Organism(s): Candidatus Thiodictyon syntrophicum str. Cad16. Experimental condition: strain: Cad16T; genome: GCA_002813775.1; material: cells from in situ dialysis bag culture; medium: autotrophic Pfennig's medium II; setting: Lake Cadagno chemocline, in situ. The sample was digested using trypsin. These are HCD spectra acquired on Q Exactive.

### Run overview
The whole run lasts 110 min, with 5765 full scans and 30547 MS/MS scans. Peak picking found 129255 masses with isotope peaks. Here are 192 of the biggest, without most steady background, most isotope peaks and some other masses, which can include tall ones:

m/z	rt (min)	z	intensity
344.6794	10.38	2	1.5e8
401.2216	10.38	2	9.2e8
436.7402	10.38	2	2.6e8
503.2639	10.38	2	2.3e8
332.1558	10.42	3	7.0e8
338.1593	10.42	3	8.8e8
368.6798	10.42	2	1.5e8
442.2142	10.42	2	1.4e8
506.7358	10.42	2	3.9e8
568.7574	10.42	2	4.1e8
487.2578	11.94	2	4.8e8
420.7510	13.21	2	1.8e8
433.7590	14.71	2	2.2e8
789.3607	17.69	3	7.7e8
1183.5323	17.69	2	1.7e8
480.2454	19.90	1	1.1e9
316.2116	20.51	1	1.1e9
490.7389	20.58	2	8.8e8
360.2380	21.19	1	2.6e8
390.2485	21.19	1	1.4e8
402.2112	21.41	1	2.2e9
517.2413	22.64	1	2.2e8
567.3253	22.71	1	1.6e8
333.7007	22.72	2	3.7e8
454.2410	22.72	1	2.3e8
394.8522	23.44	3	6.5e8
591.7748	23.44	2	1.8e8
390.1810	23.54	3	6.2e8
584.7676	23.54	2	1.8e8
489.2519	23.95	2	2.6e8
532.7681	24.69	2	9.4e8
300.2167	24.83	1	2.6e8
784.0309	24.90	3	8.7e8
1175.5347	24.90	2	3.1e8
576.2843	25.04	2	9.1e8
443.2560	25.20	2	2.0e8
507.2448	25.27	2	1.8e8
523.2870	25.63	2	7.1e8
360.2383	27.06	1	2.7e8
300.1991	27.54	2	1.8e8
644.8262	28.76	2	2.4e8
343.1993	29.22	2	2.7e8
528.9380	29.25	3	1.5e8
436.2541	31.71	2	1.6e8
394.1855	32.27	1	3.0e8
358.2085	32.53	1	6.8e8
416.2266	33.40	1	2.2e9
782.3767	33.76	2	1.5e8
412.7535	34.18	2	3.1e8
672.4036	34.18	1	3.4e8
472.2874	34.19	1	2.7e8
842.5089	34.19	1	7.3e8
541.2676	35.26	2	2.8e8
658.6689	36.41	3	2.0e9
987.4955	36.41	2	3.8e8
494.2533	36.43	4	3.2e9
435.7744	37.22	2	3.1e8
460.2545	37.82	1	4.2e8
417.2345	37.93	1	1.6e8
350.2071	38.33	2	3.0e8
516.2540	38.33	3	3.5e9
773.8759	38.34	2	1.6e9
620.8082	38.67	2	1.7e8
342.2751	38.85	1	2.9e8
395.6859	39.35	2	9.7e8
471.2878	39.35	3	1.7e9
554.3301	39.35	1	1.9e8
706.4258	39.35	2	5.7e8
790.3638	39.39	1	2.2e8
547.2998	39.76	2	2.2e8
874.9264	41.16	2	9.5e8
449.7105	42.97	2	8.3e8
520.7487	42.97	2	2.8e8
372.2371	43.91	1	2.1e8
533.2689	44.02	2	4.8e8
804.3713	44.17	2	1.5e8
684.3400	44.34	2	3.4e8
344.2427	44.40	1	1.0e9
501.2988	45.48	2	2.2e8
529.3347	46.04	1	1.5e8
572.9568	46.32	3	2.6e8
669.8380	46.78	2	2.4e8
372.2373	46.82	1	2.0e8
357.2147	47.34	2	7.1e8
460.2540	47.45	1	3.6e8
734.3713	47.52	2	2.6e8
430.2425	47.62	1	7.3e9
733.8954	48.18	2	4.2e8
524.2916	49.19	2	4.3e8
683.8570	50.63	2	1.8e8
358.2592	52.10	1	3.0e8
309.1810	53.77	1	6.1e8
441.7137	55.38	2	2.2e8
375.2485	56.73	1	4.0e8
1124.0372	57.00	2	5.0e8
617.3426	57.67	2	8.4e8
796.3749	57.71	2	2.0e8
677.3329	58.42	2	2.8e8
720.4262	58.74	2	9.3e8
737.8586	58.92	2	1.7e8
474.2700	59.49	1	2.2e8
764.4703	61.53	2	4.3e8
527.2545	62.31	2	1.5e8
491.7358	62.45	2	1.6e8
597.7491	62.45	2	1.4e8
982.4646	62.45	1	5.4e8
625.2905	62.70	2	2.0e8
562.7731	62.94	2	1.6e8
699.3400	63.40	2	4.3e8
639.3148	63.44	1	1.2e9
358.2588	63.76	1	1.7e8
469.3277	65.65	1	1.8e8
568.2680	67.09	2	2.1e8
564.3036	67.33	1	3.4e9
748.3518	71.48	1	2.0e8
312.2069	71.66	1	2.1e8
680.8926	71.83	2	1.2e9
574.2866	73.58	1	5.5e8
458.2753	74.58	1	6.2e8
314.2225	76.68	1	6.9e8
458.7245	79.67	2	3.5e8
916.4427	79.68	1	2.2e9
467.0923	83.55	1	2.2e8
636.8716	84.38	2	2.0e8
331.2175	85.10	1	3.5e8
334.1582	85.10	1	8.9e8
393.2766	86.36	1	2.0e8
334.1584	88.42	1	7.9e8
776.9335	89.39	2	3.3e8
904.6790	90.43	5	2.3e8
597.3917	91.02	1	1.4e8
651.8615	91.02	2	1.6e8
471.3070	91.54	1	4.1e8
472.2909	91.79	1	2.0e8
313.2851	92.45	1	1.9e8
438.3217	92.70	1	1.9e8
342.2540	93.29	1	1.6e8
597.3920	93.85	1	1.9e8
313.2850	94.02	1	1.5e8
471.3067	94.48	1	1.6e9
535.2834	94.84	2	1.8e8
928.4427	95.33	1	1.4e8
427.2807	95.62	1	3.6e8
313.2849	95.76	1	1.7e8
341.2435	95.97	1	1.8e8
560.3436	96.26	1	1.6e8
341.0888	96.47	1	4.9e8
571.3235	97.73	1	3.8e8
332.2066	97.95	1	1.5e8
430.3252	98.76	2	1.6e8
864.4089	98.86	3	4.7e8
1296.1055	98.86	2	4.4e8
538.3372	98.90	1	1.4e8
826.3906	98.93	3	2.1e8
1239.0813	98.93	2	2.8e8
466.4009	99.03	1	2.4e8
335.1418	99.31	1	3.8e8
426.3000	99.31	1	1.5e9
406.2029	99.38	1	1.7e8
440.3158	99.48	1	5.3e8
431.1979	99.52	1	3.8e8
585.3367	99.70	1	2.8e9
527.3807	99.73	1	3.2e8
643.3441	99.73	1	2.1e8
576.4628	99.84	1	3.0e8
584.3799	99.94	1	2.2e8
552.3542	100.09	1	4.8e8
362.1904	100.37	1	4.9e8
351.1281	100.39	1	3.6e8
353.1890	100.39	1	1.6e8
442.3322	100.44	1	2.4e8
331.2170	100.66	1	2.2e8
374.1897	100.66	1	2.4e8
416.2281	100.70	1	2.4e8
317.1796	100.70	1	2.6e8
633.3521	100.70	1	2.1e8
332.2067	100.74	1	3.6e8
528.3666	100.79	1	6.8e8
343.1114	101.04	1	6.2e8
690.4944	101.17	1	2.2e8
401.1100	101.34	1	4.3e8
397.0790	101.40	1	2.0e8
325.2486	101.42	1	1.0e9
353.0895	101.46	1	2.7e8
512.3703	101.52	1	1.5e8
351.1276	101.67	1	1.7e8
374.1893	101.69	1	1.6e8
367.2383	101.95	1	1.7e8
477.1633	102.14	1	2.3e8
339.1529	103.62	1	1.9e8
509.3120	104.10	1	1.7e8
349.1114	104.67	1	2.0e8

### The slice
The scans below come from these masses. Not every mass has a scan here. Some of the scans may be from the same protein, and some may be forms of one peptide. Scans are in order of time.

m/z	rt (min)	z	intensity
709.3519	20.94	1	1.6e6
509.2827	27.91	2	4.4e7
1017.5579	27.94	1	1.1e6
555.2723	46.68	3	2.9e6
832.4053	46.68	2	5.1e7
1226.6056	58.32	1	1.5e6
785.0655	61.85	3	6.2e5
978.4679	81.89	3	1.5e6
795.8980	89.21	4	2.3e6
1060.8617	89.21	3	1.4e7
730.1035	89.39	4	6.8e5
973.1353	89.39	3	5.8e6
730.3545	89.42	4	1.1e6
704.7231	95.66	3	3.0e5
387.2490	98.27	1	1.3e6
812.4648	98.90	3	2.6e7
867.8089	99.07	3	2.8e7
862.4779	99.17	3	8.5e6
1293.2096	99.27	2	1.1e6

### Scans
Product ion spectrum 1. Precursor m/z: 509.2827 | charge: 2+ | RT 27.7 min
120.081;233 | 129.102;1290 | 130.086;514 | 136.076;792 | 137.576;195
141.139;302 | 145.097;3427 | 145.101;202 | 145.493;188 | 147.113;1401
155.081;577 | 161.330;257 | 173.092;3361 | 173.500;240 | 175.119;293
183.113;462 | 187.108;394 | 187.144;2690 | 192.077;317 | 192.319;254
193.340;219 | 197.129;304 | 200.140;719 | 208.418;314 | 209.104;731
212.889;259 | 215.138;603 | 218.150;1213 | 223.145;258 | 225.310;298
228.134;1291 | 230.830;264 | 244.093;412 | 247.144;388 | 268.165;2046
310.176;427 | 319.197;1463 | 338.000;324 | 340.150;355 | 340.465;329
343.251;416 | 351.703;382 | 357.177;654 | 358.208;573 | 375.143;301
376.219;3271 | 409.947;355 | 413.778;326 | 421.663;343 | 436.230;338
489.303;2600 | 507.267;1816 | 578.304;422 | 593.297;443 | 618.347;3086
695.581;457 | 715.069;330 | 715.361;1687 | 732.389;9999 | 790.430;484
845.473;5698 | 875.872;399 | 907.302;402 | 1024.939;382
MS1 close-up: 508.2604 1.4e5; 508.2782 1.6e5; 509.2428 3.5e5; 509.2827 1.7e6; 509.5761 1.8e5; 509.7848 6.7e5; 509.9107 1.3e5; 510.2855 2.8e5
Fragment matches:
ion	m/z
y1 +K	147.113
y2 +A	218.150
y3 +T	319.197
y4 +G	376.219
y5 +L	489.303
y6 +E	618.347
y7 +N	732.389
y8 +L	845.473
b2 +AT	173.092
y1-H2O	129.102
y1-NH3	130.086
y2-H2O	200.140
y4-H2O	358.208
y7-NH3	715.361
b2-H2O	155.081
b3-H2O	268.165
a2	145.097
int TL-CO	187.144
int TL-H2O	197.129
int TL	215.138
int LN	228.134
int NE	244.093
int LNE	357.177
Top hit: ATLNELGTAK (0.99)
Source protein: Chaperonin GroEL (groEL, A0A2K8U353, Candidatus Thiodictyon)

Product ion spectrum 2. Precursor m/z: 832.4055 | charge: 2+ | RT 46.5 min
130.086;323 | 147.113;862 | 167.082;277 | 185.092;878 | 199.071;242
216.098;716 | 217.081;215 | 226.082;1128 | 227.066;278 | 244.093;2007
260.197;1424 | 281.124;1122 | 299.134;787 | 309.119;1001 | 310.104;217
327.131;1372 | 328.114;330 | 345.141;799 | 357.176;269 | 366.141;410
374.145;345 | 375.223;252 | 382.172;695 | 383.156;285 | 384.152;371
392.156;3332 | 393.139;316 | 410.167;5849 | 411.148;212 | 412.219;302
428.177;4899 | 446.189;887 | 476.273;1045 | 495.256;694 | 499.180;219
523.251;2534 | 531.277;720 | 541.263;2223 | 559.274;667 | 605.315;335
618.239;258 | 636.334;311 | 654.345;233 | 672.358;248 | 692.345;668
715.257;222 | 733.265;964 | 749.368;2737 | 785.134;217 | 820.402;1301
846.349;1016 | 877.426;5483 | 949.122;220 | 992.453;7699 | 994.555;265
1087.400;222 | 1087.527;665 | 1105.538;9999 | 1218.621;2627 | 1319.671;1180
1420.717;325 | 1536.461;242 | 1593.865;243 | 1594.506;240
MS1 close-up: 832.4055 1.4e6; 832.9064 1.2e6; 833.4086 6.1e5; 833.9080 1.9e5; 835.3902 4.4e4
Fragment matches:
ion	m/z
y1 +K	147.113
y2 +I	260.197
y3 +D	375.223
y4 +T	476.273
y5 +E	605.315
y6 +S	692.345
y7 +G	749.368
y8 +A	820.402
y9 +G	877.426
y10 +D	992.453
y11 +I	1105.538
y12 +I	1218.621
y13 +T	1319.671
y14 +T	1420.717
b2 +EN	244.093
b3 +T	345.141
b4 +T	446.189
b5 +I	559.274
b6 +I	672.358
y1-NH3	130.086
y11-H2O	1087.527
b2-H2O	226.082
b2-NH3	227.066
b3-H2O	327.131
b3-NH3	328.114
b4-H2O	428.177
b5-H2O	541.263
b6-H2O	654.345
a2	216.098
a5	531.277
int SE-H2O	199.071
int SE	217.081
int IDGA	357.176
Top hit: ENTTIIDGAGSETDIK (0.99)
Source protein: Chaperonin GroEL (groEL, A0A2K8U353, Candidatus Thiodictyon)

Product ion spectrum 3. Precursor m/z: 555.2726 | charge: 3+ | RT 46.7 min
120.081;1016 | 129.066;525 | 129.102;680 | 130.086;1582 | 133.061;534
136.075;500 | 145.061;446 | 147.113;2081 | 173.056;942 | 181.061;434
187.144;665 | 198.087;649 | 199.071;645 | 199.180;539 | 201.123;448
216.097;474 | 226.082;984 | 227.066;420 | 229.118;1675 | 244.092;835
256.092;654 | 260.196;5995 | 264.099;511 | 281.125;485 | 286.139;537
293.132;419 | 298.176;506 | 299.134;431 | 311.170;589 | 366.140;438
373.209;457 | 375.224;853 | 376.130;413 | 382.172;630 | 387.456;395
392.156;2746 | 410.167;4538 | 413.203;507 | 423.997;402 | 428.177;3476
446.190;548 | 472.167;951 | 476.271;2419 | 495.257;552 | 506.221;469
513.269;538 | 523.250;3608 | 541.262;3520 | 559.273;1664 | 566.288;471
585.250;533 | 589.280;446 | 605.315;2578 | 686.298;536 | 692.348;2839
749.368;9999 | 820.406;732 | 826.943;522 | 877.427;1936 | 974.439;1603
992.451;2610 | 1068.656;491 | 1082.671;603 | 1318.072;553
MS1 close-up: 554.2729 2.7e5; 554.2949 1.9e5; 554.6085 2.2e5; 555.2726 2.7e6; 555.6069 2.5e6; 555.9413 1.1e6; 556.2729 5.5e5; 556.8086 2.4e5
Same neutral mass as scan 2, in a different charge state and at about the same time. The peaks in common include that scan's y3, y4, y5, y6, y7, y8, y9 and y10.
Fragment matches:
ion	m/z
y1 +K	147.113
y2 +I	260.196
y3 +D	375.224
y4 +T	476.271
y5 +E	605.315
y6 +S	692.348
y7 +G	749.368
y8 +A	820.406
y9 +G	877.427
y10 +D	992.451
b2 +EN	244.092
b4 +TT	446.190
b5 +I	559.273
y1-H2O	129.102
y1-NH3	130.086
y10-H2O	974.439
b2-H2O	226.082
b2-NH3	227.066
b4-H2O	428.177
b5-H2O	541.262
a2	216.097
int GA	129.066
int GS	145.061
int DG	173.056
int ID-CO	201.123
int ID	229.118
int IDG	286.139
Top hit: ENTTIIDGAGSETDIK (0.99)
Source protein: Chaperonin GroEL (groEL, A0A2K8U353, Candidatus Thiodictyon)

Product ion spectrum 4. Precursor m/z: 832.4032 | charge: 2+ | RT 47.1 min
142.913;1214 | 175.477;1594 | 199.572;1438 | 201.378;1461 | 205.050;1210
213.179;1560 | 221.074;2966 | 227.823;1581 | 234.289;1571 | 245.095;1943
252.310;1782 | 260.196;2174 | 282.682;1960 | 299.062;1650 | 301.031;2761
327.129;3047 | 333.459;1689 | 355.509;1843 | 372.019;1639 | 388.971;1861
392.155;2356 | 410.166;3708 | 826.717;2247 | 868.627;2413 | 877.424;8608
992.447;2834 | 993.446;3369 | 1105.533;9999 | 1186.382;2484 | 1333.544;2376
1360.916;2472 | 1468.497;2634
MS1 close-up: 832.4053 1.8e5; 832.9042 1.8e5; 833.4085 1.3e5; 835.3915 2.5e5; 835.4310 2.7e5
Same neutral mass as scan 3, in a different charge state and at about the same time. Recurring here: that scan's y2, y9 and y10.
Fragment matches:
ion	m/z
y2 +IK	260.196
y9	877.424
y10 +D	992.447
y11 +I	1105.533
b3-H2O	327.129
y10 iso1	993.446
Top hit: ENTTIIDGAGSETDIK (0.90)
Source protein: Chaperonin GroEL (groEL, A0A2K8U353, Candidatus Thiodictyon)

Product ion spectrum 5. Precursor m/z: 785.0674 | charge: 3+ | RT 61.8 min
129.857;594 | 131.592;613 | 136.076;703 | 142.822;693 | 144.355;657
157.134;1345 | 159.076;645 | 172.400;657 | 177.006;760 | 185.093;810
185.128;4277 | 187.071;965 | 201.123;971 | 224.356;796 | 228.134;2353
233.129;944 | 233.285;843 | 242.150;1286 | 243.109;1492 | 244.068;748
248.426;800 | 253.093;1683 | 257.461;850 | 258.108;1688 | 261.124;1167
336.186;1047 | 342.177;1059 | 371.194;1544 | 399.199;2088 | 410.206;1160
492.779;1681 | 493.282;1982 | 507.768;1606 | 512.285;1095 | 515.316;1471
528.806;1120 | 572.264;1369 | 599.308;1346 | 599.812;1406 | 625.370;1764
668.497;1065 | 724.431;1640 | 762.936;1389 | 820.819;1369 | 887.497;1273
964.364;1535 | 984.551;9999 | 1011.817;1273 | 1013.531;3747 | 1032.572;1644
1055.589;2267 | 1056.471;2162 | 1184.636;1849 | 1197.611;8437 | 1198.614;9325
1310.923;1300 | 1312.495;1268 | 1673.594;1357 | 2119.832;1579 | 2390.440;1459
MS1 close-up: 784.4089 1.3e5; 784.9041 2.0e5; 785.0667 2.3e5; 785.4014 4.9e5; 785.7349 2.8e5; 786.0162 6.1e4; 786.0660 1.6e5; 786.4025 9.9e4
Fragment matches:
ion	m/z
y3 +HDK	399.199
y4 +L	512.285
y5 +L	625.370
y6 +V	724.431
y7 +Y	887.497
y8 +P	984.551
y8++	492.779
y9 +A	1055.589
y10 +E	1184.636
b2 +IN	228.134
b3 +N	342.177
b10	1056.471
immonium Y	136.076
y8++ iso1	493.282
Top hit: INNQQGQSADLEAPYVLLHDK (0.99)
Source protein: Chaperonin GroEL (groEL, A0A2K8U353, Candidatus Thiodictyon)

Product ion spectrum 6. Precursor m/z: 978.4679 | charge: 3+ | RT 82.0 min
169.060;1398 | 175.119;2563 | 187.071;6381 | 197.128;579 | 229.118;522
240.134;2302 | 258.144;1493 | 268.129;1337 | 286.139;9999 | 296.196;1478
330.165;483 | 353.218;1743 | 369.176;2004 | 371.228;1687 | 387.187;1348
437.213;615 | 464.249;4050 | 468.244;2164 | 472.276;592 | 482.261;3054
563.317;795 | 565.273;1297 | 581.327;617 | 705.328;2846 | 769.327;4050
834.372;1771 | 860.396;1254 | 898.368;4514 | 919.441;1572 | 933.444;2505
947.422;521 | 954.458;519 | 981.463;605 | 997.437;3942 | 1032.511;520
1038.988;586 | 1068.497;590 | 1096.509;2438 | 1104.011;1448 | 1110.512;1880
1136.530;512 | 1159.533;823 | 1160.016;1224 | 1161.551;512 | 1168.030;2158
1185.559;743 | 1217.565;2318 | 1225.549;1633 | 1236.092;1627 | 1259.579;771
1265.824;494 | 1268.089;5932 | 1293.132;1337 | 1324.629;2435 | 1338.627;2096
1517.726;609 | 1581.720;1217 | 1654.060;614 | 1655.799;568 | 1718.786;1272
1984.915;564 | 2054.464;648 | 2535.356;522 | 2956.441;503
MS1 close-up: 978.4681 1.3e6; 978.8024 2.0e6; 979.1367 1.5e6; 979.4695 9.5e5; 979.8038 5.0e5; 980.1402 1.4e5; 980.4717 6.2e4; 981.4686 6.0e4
Fragment matches:
ion	m/z
y1 +R	175.119
y3 +FD	437.213
y4 +Q	565.273
y6 +GM[Oxidation]	769.327
y7 +E	898.368
y8 +V	997.437
y9 +V	1096.509
y10 +E	1225.549
y11 +L	1338.627
y13 +NE	1581.720
y14 +H	1718.786
y18++	1038.988
y20++ +EE	1168.030
y21++ +V	1217.565
y22++ +T	1268.089
y23++ +I	1324.629
b2 +EG	187.071
b3 +V	286.139
b17++	919.441
y6-CH4SO	705.328
y7-CH4SO	834.372
y8-CH4SO	933.444
y9-CH4SO	1032.511
y10-CH4SO	1161.551
y13-CH4SO	1517.726
y21-CH4SO++	1185.559
y22-CH4SO++	1236.092
y22-NH3++	1259.579
b2-H2O	169.060
b3-H2O	268.129
b5-H2O	482.261
b6-H2O	581.327
a3	258.144
int VE	229.118
int TVE	330.165
int GVIT	371.228
Top hit: EGVITVEEGTSLHNELEVVEGM[Oxidation]QFDR (0.99)
Source protein: Chaperonin GroEL (groEL, A0A2K8U353, Candidatus Thiodictyon)

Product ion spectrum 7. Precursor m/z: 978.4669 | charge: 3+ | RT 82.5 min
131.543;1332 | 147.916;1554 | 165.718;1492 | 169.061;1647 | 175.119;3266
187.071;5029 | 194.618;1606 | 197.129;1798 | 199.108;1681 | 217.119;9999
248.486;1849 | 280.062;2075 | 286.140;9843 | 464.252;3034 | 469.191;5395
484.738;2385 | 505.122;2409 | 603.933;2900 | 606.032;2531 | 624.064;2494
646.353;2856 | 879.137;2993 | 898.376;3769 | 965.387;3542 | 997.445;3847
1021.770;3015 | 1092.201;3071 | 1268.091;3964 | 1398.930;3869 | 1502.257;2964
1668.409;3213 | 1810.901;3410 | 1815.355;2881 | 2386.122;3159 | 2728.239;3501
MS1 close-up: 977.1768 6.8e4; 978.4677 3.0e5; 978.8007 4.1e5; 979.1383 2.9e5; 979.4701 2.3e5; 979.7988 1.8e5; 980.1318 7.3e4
The same precursor as scan 6. Shared peaks include that scan's b2, b3, y1, y7, y8 and y22++.
Fragment matches:
ion	m/z
y1 +R	175.119
y7	898.376
y8 +V	997.445
y22++	1268.091
b2 +EG	187.071
b3 +V	286.140
b2-H2O	169.061
Top hit: EGVITVEEGTSLHNELEVVEGM[Oxidation]QFDR (0.60)
Source protein: Chaperonin GroEL (groEL, A0A2K8U353, Candidatus Thiodictyon), if the peptide is right

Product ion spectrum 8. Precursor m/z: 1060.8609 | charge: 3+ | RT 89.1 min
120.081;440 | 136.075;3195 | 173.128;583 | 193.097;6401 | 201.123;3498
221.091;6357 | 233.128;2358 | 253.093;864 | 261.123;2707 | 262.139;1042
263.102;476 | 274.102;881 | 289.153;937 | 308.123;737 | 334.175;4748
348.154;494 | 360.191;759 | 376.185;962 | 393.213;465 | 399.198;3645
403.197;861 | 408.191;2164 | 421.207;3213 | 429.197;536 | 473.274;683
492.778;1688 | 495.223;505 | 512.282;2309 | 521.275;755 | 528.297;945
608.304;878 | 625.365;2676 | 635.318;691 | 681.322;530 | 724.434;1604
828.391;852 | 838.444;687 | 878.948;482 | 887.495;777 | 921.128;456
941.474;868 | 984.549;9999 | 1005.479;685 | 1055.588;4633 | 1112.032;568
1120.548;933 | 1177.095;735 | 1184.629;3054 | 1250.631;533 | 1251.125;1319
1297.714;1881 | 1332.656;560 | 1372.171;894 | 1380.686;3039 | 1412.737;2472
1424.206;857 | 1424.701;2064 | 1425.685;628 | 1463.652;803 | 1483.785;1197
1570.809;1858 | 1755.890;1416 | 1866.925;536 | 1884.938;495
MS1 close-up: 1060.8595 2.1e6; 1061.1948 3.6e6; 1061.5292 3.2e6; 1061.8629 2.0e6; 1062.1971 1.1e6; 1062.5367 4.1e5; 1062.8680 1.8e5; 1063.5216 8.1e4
Compared with scan 5, this peptide measures about 827.38 Da heavier. Recurring here: scan 5's y4, y5, y6, y7, y8, y8++, y9 and y10.
Fragment matches:
ion	m/z
y2 +DK	262.139
y3 +H	399.198
y4 +L	512.282
y5 +L	625.365
y6 +V	724.434
y7 +Y	887.495
y8 +P	984.549
y8++	492.778
y9 +A	1055.588
y9++	528.297
y10 +E	1184.629
y11 +L	1297.714
y12 +D	1412.737
y13 +A	1483.785
y14 +S	1570.809
y16 +GQ	1755.890
y20++	1120.548
y21++ +I	1177.095
y22++ +F	1250.631
y24++ +PY	1380.686
y25++ +S	1424.206
b2 +GY	221.091
b3 +L	334.175
b4 +S	421.207
b6 +PY	681.322
b7 +F	828.391
b8 +I	941.474
b12	1425.685
y17-NH3	1866.925
y20-NH3++	1112.032
y24-NH3++	1372.171
b4-H2O	403.197
a2	193.097
a4	393.213
int LS-CO	173.128
int LS	201.123
int PY-CO	233.128
int HD	253.093
int PY	261.123
int SAD	274.102
int SPY	348.154
int PYV	360.191
int PYF	408.191
int ADLE	429.197
int PYVL	473.274
int SPYF	495.223
int PYFI	521.275
int PYFIN	635.318
immonium F	120.081
immonium Y	136.075
y22++ iso1	1251.125
y25++ iso1	1424.701
Top hit: GYLSPYFINNQQGQSADLEAPYVLLHDK (0.99)
Source protein: Chaperonin GroEL (groEL, A0A2K8U353, Candidatus Thiodictyon)

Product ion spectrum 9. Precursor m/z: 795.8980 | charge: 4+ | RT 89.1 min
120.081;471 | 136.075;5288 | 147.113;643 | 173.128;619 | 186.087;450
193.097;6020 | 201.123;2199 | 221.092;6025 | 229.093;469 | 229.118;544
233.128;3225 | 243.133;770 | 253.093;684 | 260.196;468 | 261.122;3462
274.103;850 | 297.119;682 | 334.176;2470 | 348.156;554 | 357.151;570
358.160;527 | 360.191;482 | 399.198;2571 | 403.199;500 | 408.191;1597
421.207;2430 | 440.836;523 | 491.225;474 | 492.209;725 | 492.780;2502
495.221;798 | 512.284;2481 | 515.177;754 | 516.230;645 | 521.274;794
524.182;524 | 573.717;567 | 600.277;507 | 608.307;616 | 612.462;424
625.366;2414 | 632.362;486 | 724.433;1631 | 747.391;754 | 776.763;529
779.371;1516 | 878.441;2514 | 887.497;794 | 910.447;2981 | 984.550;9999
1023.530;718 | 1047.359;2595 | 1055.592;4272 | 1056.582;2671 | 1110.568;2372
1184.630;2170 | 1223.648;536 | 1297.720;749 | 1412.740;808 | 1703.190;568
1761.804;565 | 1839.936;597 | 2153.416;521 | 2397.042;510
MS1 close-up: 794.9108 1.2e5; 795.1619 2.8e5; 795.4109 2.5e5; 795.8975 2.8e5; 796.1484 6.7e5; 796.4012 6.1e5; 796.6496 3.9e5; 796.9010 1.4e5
The same neutral mass as scan 8, at another charge and at about the same time. Shared peaks include that scan's y6, y7, y8, y8++, y9, y10, y11 and y12.
Fragment matches:
ion	m/z
y1 +K	147.113
y3 +HD	399.198
y4 +L	512.284
y5 +L	625.366
y6 +V	724.433
y7 +Y	887.497
y8 +P	984.550
y8++	492.780
y9 +A	1055.592
y10 +E	1184.630
y11 +L	1297.720
y12 +D	1412.740
y16++	878.441
b2 +GY	221.092
b3 +L	334.176
b4 +S	421.207
b4-H2O	403.199
a2	193.097
int LS-CO	173.128
int QG	186.087
int LS	201.123
int NN	229.093
int DL	229.118
int PY-CO	233.128
int LE	243.133
int HD	253.093
int PY	261.122
int SAD	274.103
int SPY	348.156
int NNQ	357.151
int DLE	358.160
int PYV	360.191
int PYF	408.191
int SPYF	495.221
int PYFI	521.274
immonium F	120.081
immonium Y	136.075
Top hit: GYLSPYFINNQQGQSADLEAPYVLLHDK (0.99)
Source protein: Chaperonin GroEL (groEL, A0A2K8U353, Candidatus Thiodictyon)

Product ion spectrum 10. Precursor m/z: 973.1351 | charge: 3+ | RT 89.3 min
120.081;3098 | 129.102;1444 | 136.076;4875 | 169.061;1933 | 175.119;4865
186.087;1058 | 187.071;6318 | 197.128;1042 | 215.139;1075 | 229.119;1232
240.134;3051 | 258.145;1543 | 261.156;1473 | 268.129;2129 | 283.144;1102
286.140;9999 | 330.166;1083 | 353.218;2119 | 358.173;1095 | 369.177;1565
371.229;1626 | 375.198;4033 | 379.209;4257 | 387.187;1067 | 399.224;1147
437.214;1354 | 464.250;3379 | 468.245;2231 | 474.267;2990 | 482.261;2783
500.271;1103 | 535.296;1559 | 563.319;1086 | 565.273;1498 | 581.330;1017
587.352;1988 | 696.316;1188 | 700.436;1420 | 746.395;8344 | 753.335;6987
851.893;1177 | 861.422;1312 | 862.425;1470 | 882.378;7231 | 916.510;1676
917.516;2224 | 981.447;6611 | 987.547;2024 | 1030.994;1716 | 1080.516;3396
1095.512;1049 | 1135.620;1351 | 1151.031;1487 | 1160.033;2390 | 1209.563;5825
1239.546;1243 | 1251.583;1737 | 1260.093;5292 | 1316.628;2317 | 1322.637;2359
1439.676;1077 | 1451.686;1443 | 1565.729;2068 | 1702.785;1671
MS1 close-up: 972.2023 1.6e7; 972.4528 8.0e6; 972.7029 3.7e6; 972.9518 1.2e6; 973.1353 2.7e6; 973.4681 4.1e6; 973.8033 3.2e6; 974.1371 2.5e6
Compared with scan 6, this peptide measures about 16.00 Da lighter. Recurring here: that scan's b2, b3, y1, y3 and y4. Moved by the same mass: scan 6's y6 to 753.335, y7 to 882.378, y8 to 981.447, y9 to 1080.516, y10 to 1209.563.
Fragment matches:
ion	m/z
y1 +R	175.119
y3 +FD	437.214
y4 +Q	565.273
y5 +M	696.316
y6 +G	753.335
y7 +E	882.378
y8 +V	981.447
y9 +V	1080.516
y10 +E	1209.563
y11 +L	1322.637
y12 +E	1451.686
y13 +N	1565.729
y14 +H	1702.785
y14++	851.893
y18++	1030.994
y19++ +E	1095.512
y20++ +E	1160.033
y22++ +TV	1260.093
y23++ +I	1316.628
b2 +EG	187.071
b3 +V	286.140
b4 +I	399.224
b5 +T	500.271
y20-H2O++	1151.031
y22-NH3++	1251.583
b2-H2O	169.061
b3-H2O	268.129
b5-H2O	482.261
b6-H2O	581.330
a3	258.145
a4	371.229
int IT-H2O	197.128
int IT	215.139
int VE	229.119
int TVE	330.166
immonium F	120.081
Top hit: EGVITVEEGTSLHNELEVVEGMQFDR (0.99)
Source protein: Chaperonin GroEL (groEL, A0A2K8U353, Candidatus Thiodictyon)

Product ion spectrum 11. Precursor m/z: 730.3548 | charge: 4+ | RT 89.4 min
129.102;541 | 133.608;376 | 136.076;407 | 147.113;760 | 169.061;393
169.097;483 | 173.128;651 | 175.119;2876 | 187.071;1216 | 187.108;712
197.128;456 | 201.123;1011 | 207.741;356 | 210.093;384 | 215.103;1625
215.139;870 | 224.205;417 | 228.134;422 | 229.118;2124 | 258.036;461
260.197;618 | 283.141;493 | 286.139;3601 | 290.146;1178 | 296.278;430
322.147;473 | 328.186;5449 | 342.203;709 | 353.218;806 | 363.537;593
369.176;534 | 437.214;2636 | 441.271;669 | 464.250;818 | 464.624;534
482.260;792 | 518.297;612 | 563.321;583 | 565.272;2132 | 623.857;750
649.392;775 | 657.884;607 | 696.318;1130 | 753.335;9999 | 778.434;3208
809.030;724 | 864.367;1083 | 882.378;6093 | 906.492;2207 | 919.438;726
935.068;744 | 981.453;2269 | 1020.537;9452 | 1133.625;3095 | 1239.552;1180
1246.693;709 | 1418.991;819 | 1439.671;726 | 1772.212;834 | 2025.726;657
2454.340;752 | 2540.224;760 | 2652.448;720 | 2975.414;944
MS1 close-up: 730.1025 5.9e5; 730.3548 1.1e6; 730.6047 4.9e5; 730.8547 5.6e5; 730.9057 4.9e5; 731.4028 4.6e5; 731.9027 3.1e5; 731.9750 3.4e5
Fragment matches:
ion	m/z
y1 +R	175.119
y2 +D	290.146
y3 +F	437.214
y4 +Q	565.272
y4++	283.141
y5 +M	696.318
y6 +G	753.335
y7 +E	882.378
y8 +V	981.453
b2 +EG	187.071
b3 +V	286.139
b17++	919.438
y7-H2O	864.367
b2-H2O	169.061
b5-H2O	482.260
int TV-CO	173.128
int IT-H2O	197.128
int TV	201.123
int IT	215.139
int VE	229.118
int EVV	328.186
int LEV	342.203
int LEVV	441.271
Top hit: EGVITVEEGTSLHNELEVVEGMQFDR selected as M+1 (0.90)
Source protein: Chaperonin GroEL (groEL, A0A2K8U353, Candidatus Thiodictyon)

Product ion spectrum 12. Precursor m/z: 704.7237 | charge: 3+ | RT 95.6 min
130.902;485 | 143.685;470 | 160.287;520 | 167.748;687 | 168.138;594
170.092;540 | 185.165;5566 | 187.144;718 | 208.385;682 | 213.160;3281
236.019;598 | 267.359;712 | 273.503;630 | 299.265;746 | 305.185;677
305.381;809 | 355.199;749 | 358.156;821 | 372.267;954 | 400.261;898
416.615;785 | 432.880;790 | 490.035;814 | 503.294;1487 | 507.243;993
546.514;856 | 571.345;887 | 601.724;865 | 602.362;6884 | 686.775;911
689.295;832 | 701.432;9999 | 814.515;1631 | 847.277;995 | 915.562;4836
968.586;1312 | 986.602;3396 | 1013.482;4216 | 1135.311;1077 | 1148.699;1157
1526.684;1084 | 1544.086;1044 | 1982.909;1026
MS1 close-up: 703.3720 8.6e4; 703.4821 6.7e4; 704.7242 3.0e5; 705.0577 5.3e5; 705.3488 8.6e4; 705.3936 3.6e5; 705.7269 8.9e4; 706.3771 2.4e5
Fragment matches:
ion	m/z
y4	503.294
y5 +V	602.362
y6 +V	701.432
y7 +L	814.515
y8 +T	915.562
y9 +A	986.602
b2 +IV	213.160
b10	1013.482
y9-H2O	968.586
a2	185.165
Top hit: IVAEDVEGEALATLVVNTIR (0.90)
Source protein: Chaperonin GroEL (groEL, A0A2K8U353, Candidatus Thiodictyon)

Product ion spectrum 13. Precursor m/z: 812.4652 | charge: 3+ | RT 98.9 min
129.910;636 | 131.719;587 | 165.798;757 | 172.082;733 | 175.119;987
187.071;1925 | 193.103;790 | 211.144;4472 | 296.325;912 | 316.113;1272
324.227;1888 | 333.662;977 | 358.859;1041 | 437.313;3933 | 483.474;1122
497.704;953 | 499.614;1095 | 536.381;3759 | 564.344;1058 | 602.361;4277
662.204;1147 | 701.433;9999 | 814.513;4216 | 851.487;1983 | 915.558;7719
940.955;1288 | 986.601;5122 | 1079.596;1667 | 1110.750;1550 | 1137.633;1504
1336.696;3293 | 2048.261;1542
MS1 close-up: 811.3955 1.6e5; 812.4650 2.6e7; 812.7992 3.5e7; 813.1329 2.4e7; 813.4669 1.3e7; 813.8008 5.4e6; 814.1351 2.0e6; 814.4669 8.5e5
Compared with scan 12, the neutral mass is about 323.22 Da heavier. Recurring here: that scan's y5, y6, y7, y8 and y9. Moved by the same mass: that scan's b2 to 536.381 (b5 here), b10 to 1336.696 (b13 here).
Fragment matches:
ion	m/z
y1 +R	175.119
y5	602.361
y6 +V	701.433
y7 +L	814.513
y8 +T	915.558
y9 +A	986.601
b2 +PL	211.144
b3 +L	324.227
b4 +I	437.313
b5 +V	536.381
b8 +AED	851.487
b10 +VE	1079.596
b13 +GEA	1336.696
int EG	187.071
int AED	316.113
Top hit: PLLIVAEDVEGEALATLVVNTIR (0.99)
Source protein: Chaperonin GroEL (groEL, A0A2K8U353, Candidatus Thiodictyon)

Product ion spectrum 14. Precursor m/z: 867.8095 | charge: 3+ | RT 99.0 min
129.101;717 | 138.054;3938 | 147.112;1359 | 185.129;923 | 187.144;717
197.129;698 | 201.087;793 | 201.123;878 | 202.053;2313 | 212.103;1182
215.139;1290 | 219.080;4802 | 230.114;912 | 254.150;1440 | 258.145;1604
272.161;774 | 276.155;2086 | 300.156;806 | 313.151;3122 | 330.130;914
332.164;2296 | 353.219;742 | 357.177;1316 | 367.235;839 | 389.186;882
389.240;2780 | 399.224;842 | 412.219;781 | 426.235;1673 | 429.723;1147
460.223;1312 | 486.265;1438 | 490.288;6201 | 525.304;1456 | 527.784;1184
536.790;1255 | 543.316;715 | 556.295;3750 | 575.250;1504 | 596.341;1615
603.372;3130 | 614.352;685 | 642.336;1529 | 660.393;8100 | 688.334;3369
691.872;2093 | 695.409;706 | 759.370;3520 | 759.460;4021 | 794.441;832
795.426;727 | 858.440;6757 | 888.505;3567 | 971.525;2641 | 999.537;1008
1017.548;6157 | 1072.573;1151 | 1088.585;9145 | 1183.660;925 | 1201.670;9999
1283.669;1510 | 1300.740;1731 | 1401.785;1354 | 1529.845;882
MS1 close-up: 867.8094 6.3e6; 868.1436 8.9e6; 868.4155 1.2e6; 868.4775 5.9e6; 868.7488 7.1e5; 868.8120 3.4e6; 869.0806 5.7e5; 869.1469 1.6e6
Fragment matches:
ion	m/z
y1 +K	147.112
y2 +E	276.155
y3 +L	389.240
y4 +T	490.288
y5 +L	603.372
y6 +G	660.393
y7 +V	759.460
y8 +E	888.505
y9 +E	1017.548
y10 +A	1088.585
y11 +I	1201.670
y12 +V	1300.740
y13 +T	1401.785
y15 +GA	1529.845
b2 +AM[Oxidation]	219.080
b3 +L	332.164
b4 +Q	460.223
b5 +D	575.250
b6 +I	688.334
b7 +A	759.370
b8 +V	858.440
b9 +L	971.525
b10 +T	1072.573
y1-H2O	129.101
y2-H2O	258.145
y9-H2O	999.537
y11-H2O	1183.660
b8-CH4SO	794.441
b13-H2O	1283.669
int IA	185.129
int LT-CO	187.144
int LT-H2O	197.129
int AE	201.087
int TV	201.123
int TGA-H2O	212.103
int LT	215.139
int TGA	230.114
int LTG-H2O	254.150
int LTG	272.161
int DIA	300.156
int AEE	330.130
int LQD	357.177
int M[Oxidation]LQ	389.186
int DIAV	399.224
Top hit: AM[Oxidation]LQDIAVLTGATVIAEEVGLTLEK (0.99)
Source protein: Chaperonin GroEL (groEL, A0A2K8U353, Candidatus Thiodictyon)

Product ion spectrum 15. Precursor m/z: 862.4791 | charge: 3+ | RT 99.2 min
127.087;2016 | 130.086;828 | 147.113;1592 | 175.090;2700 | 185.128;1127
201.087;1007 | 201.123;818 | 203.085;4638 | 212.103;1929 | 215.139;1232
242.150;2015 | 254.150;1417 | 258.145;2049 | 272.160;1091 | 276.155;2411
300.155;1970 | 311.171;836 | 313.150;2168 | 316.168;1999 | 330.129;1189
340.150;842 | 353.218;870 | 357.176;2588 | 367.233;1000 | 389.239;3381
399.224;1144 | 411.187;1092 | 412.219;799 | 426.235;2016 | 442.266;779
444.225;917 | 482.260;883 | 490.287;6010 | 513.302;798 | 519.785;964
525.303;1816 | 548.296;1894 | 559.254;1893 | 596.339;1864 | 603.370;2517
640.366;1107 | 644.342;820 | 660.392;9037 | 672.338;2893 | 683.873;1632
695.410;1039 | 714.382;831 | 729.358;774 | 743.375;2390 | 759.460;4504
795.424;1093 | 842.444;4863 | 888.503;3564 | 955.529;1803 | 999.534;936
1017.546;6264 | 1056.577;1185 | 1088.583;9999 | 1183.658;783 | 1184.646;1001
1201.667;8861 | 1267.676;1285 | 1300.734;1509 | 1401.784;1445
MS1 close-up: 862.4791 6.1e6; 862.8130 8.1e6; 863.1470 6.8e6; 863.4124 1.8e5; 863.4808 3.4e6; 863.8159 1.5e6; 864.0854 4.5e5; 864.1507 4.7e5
Relative to scan 14, this peptide measures about 15.99 Da lighter. Shared peaks include scan 14's y6, y7, y8, y9, y10, y11, y12 and y13. Moved by the same mass: that scan's b2 to 203.085, b3 to 316.168, b4 to 444.225, b5 to 559.254, b6 to 672.338.
Fragment matches:
ion	m/z
y1 +K	147.113
y2 +E	276.155
y3 +L	389.239
y4 +T	490.287
y5 +L	603.370
y6 +G	660.392
y7 +V	759.460
y8 +E	888.503
y9 +E	1017.546
y10 +A	1088.583
y11 +I	1201.667
y12 +V	1300.734
y13 +T	1401.784
b2 +AM	203.085
b3 +L	316.168
b4 +Q	444.225
b5 +D	559.254
b6 +I	672.338
b7 +A	743.375
b8 +V	842.444
b9 +L	955.529
b10 +T	1056.577
y1-NH3	130.086
y2-H2O	258.145
y9-H2O	999.534
y11-H2O	1183.658
b13-H2O	1267.676
a2	175.090
a6	644.342
int IA	185.128
int AE	201.087
int TV	201.123
int LT	215.139
int LQ	242.150
int LTG-H2O	254.150
int LTG	272.160
int DIA	300.155
int AEE	330.129
int LQD	357.176
int DIAV	399.224
Top hit: AMLQDIAVLTGATVIAEEVGLTLEK (0.99)
Source protein: Chaperonin GroEL (groEL, A0A2K8U353, Candidatus Thiodictyon)

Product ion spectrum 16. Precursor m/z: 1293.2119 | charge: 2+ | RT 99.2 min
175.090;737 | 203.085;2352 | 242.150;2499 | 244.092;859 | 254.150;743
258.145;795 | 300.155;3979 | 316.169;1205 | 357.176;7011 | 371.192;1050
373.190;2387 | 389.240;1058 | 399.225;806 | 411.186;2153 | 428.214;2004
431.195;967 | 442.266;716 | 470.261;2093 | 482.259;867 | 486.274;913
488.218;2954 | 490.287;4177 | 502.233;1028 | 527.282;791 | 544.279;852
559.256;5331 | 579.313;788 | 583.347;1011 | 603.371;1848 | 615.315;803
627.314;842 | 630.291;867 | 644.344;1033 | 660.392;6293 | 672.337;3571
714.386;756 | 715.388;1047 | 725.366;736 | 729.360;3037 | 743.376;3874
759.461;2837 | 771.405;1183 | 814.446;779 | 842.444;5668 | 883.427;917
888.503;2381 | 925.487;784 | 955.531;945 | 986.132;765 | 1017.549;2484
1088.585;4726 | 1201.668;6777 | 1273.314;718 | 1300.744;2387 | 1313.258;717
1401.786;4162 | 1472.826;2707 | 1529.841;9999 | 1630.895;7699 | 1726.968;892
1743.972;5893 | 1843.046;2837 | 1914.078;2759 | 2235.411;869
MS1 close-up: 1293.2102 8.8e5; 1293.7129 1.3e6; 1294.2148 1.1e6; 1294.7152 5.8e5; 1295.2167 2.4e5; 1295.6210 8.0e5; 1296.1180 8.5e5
Same neutral mass as scan 15, at another charge and at about the same time. Recurring here: that scan's y6, y7, y8, y9, y10, y11, y12 and y13.
Fragment matches:
ion	m/z
y3 +LEK	389.240
y4 +T	490.287
y5 +L	603.371
y6 +G	660.392
y7 +V	759.461
y8 +E	888.503
y9 +E	1017.549
y10 +A	1088.585
y11 +I	1201.668
y12 +V	1300.744
y13 +T	1401.786
y14 +A	1472.826
y15 +G	1529.841
y16 +T	1630.895
y17 +L	1743.972
y18 +V	1843.046
y19 +A	1914.078
b2 +AM	203.085
b3 +L	316.169
b5 +QD	559.256
b6 +I	672.337
b7 +A	743.376
b8 +V	842.444
b9 +L	955.531
y2-H2O	258.145
b7-H2O	725.366
a2	175.090
a6	644.344
a8	814.446
int LQ	242.150
int QD	244.092
int DIA	300.155
int LQD	357.176
int MLQ	373.190
int DIAV	399.225
int QDIA	428.214
int LQDI	470.261
int MLQD	488.218
Top hit: AMLQDIAVLTGATVIAEEVGLTLEK (0.99)
Source protein: Chaperonin GroEL (groEL, A0A2K8U353, Candidatus Thiodictyon)

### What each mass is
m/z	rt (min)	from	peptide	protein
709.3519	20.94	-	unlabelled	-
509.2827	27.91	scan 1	ATLNELGTAK	groEL
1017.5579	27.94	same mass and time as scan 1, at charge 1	ATLNELGTAK	groEL
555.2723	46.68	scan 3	ENTTIIDGAGSETDIK	groEL
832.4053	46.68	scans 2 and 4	ENTTIIDGAGSETDIK	groEL
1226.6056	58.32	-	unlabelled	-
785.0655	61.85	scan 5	INNQQGQSADLEAPYVLLHDK	groEL
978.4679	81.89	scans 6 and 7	EGVITVEEGTSLHNELEVVEGM[Oxidation]QFDR	groEL
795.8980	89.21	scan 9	GYLSPYFINNQQGQSADLEAPYVLLHDK	groEL
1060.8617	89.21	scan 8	GYLSPYFINNQQGQSADLEAPYVLLHDK	groEL
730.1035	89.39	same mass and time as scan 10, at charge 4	EGVITVEEGTSLHNELEVVEGMQFDR	groEL
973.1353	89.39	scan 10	EGVITVEEGTSLHNELEVVEGMQFDR	groEL
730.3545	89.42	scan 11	EGVITVEEGTSLHNELEVVEGMQFDR selected as M+1	groEL
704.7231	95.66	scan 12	IVAEDVEGEALATLVVNTIR	groEL
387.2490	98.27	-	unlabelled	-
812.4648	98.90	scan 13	PLLIVAEDVEGEALATLVVNTIR	groEL
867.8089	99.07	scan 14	AM[Oxidation]LQDIAVLTGATVIAEEVGLTLEK	groEL
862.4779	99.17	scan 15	AMLQDIAVLTGATVIAEEVGLTLEK	groEL
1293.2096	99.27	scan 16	AMLQDIAVLTGATVIAEEVGLTLEK	groEL

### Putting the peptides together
- Scans 1, 2, 3, 4, 5, 6, 8, 9, 10, 11, 12, 13, 14, 15 and 16: 8 peptides of Chaperonin GroEL (groEL, A0A2K8U353, Candidatus Thiodictyon). These scans cover residues 172-225, 246-268, 287-321 and 328-343 of its 548 residues. Scan 7 may belong here too.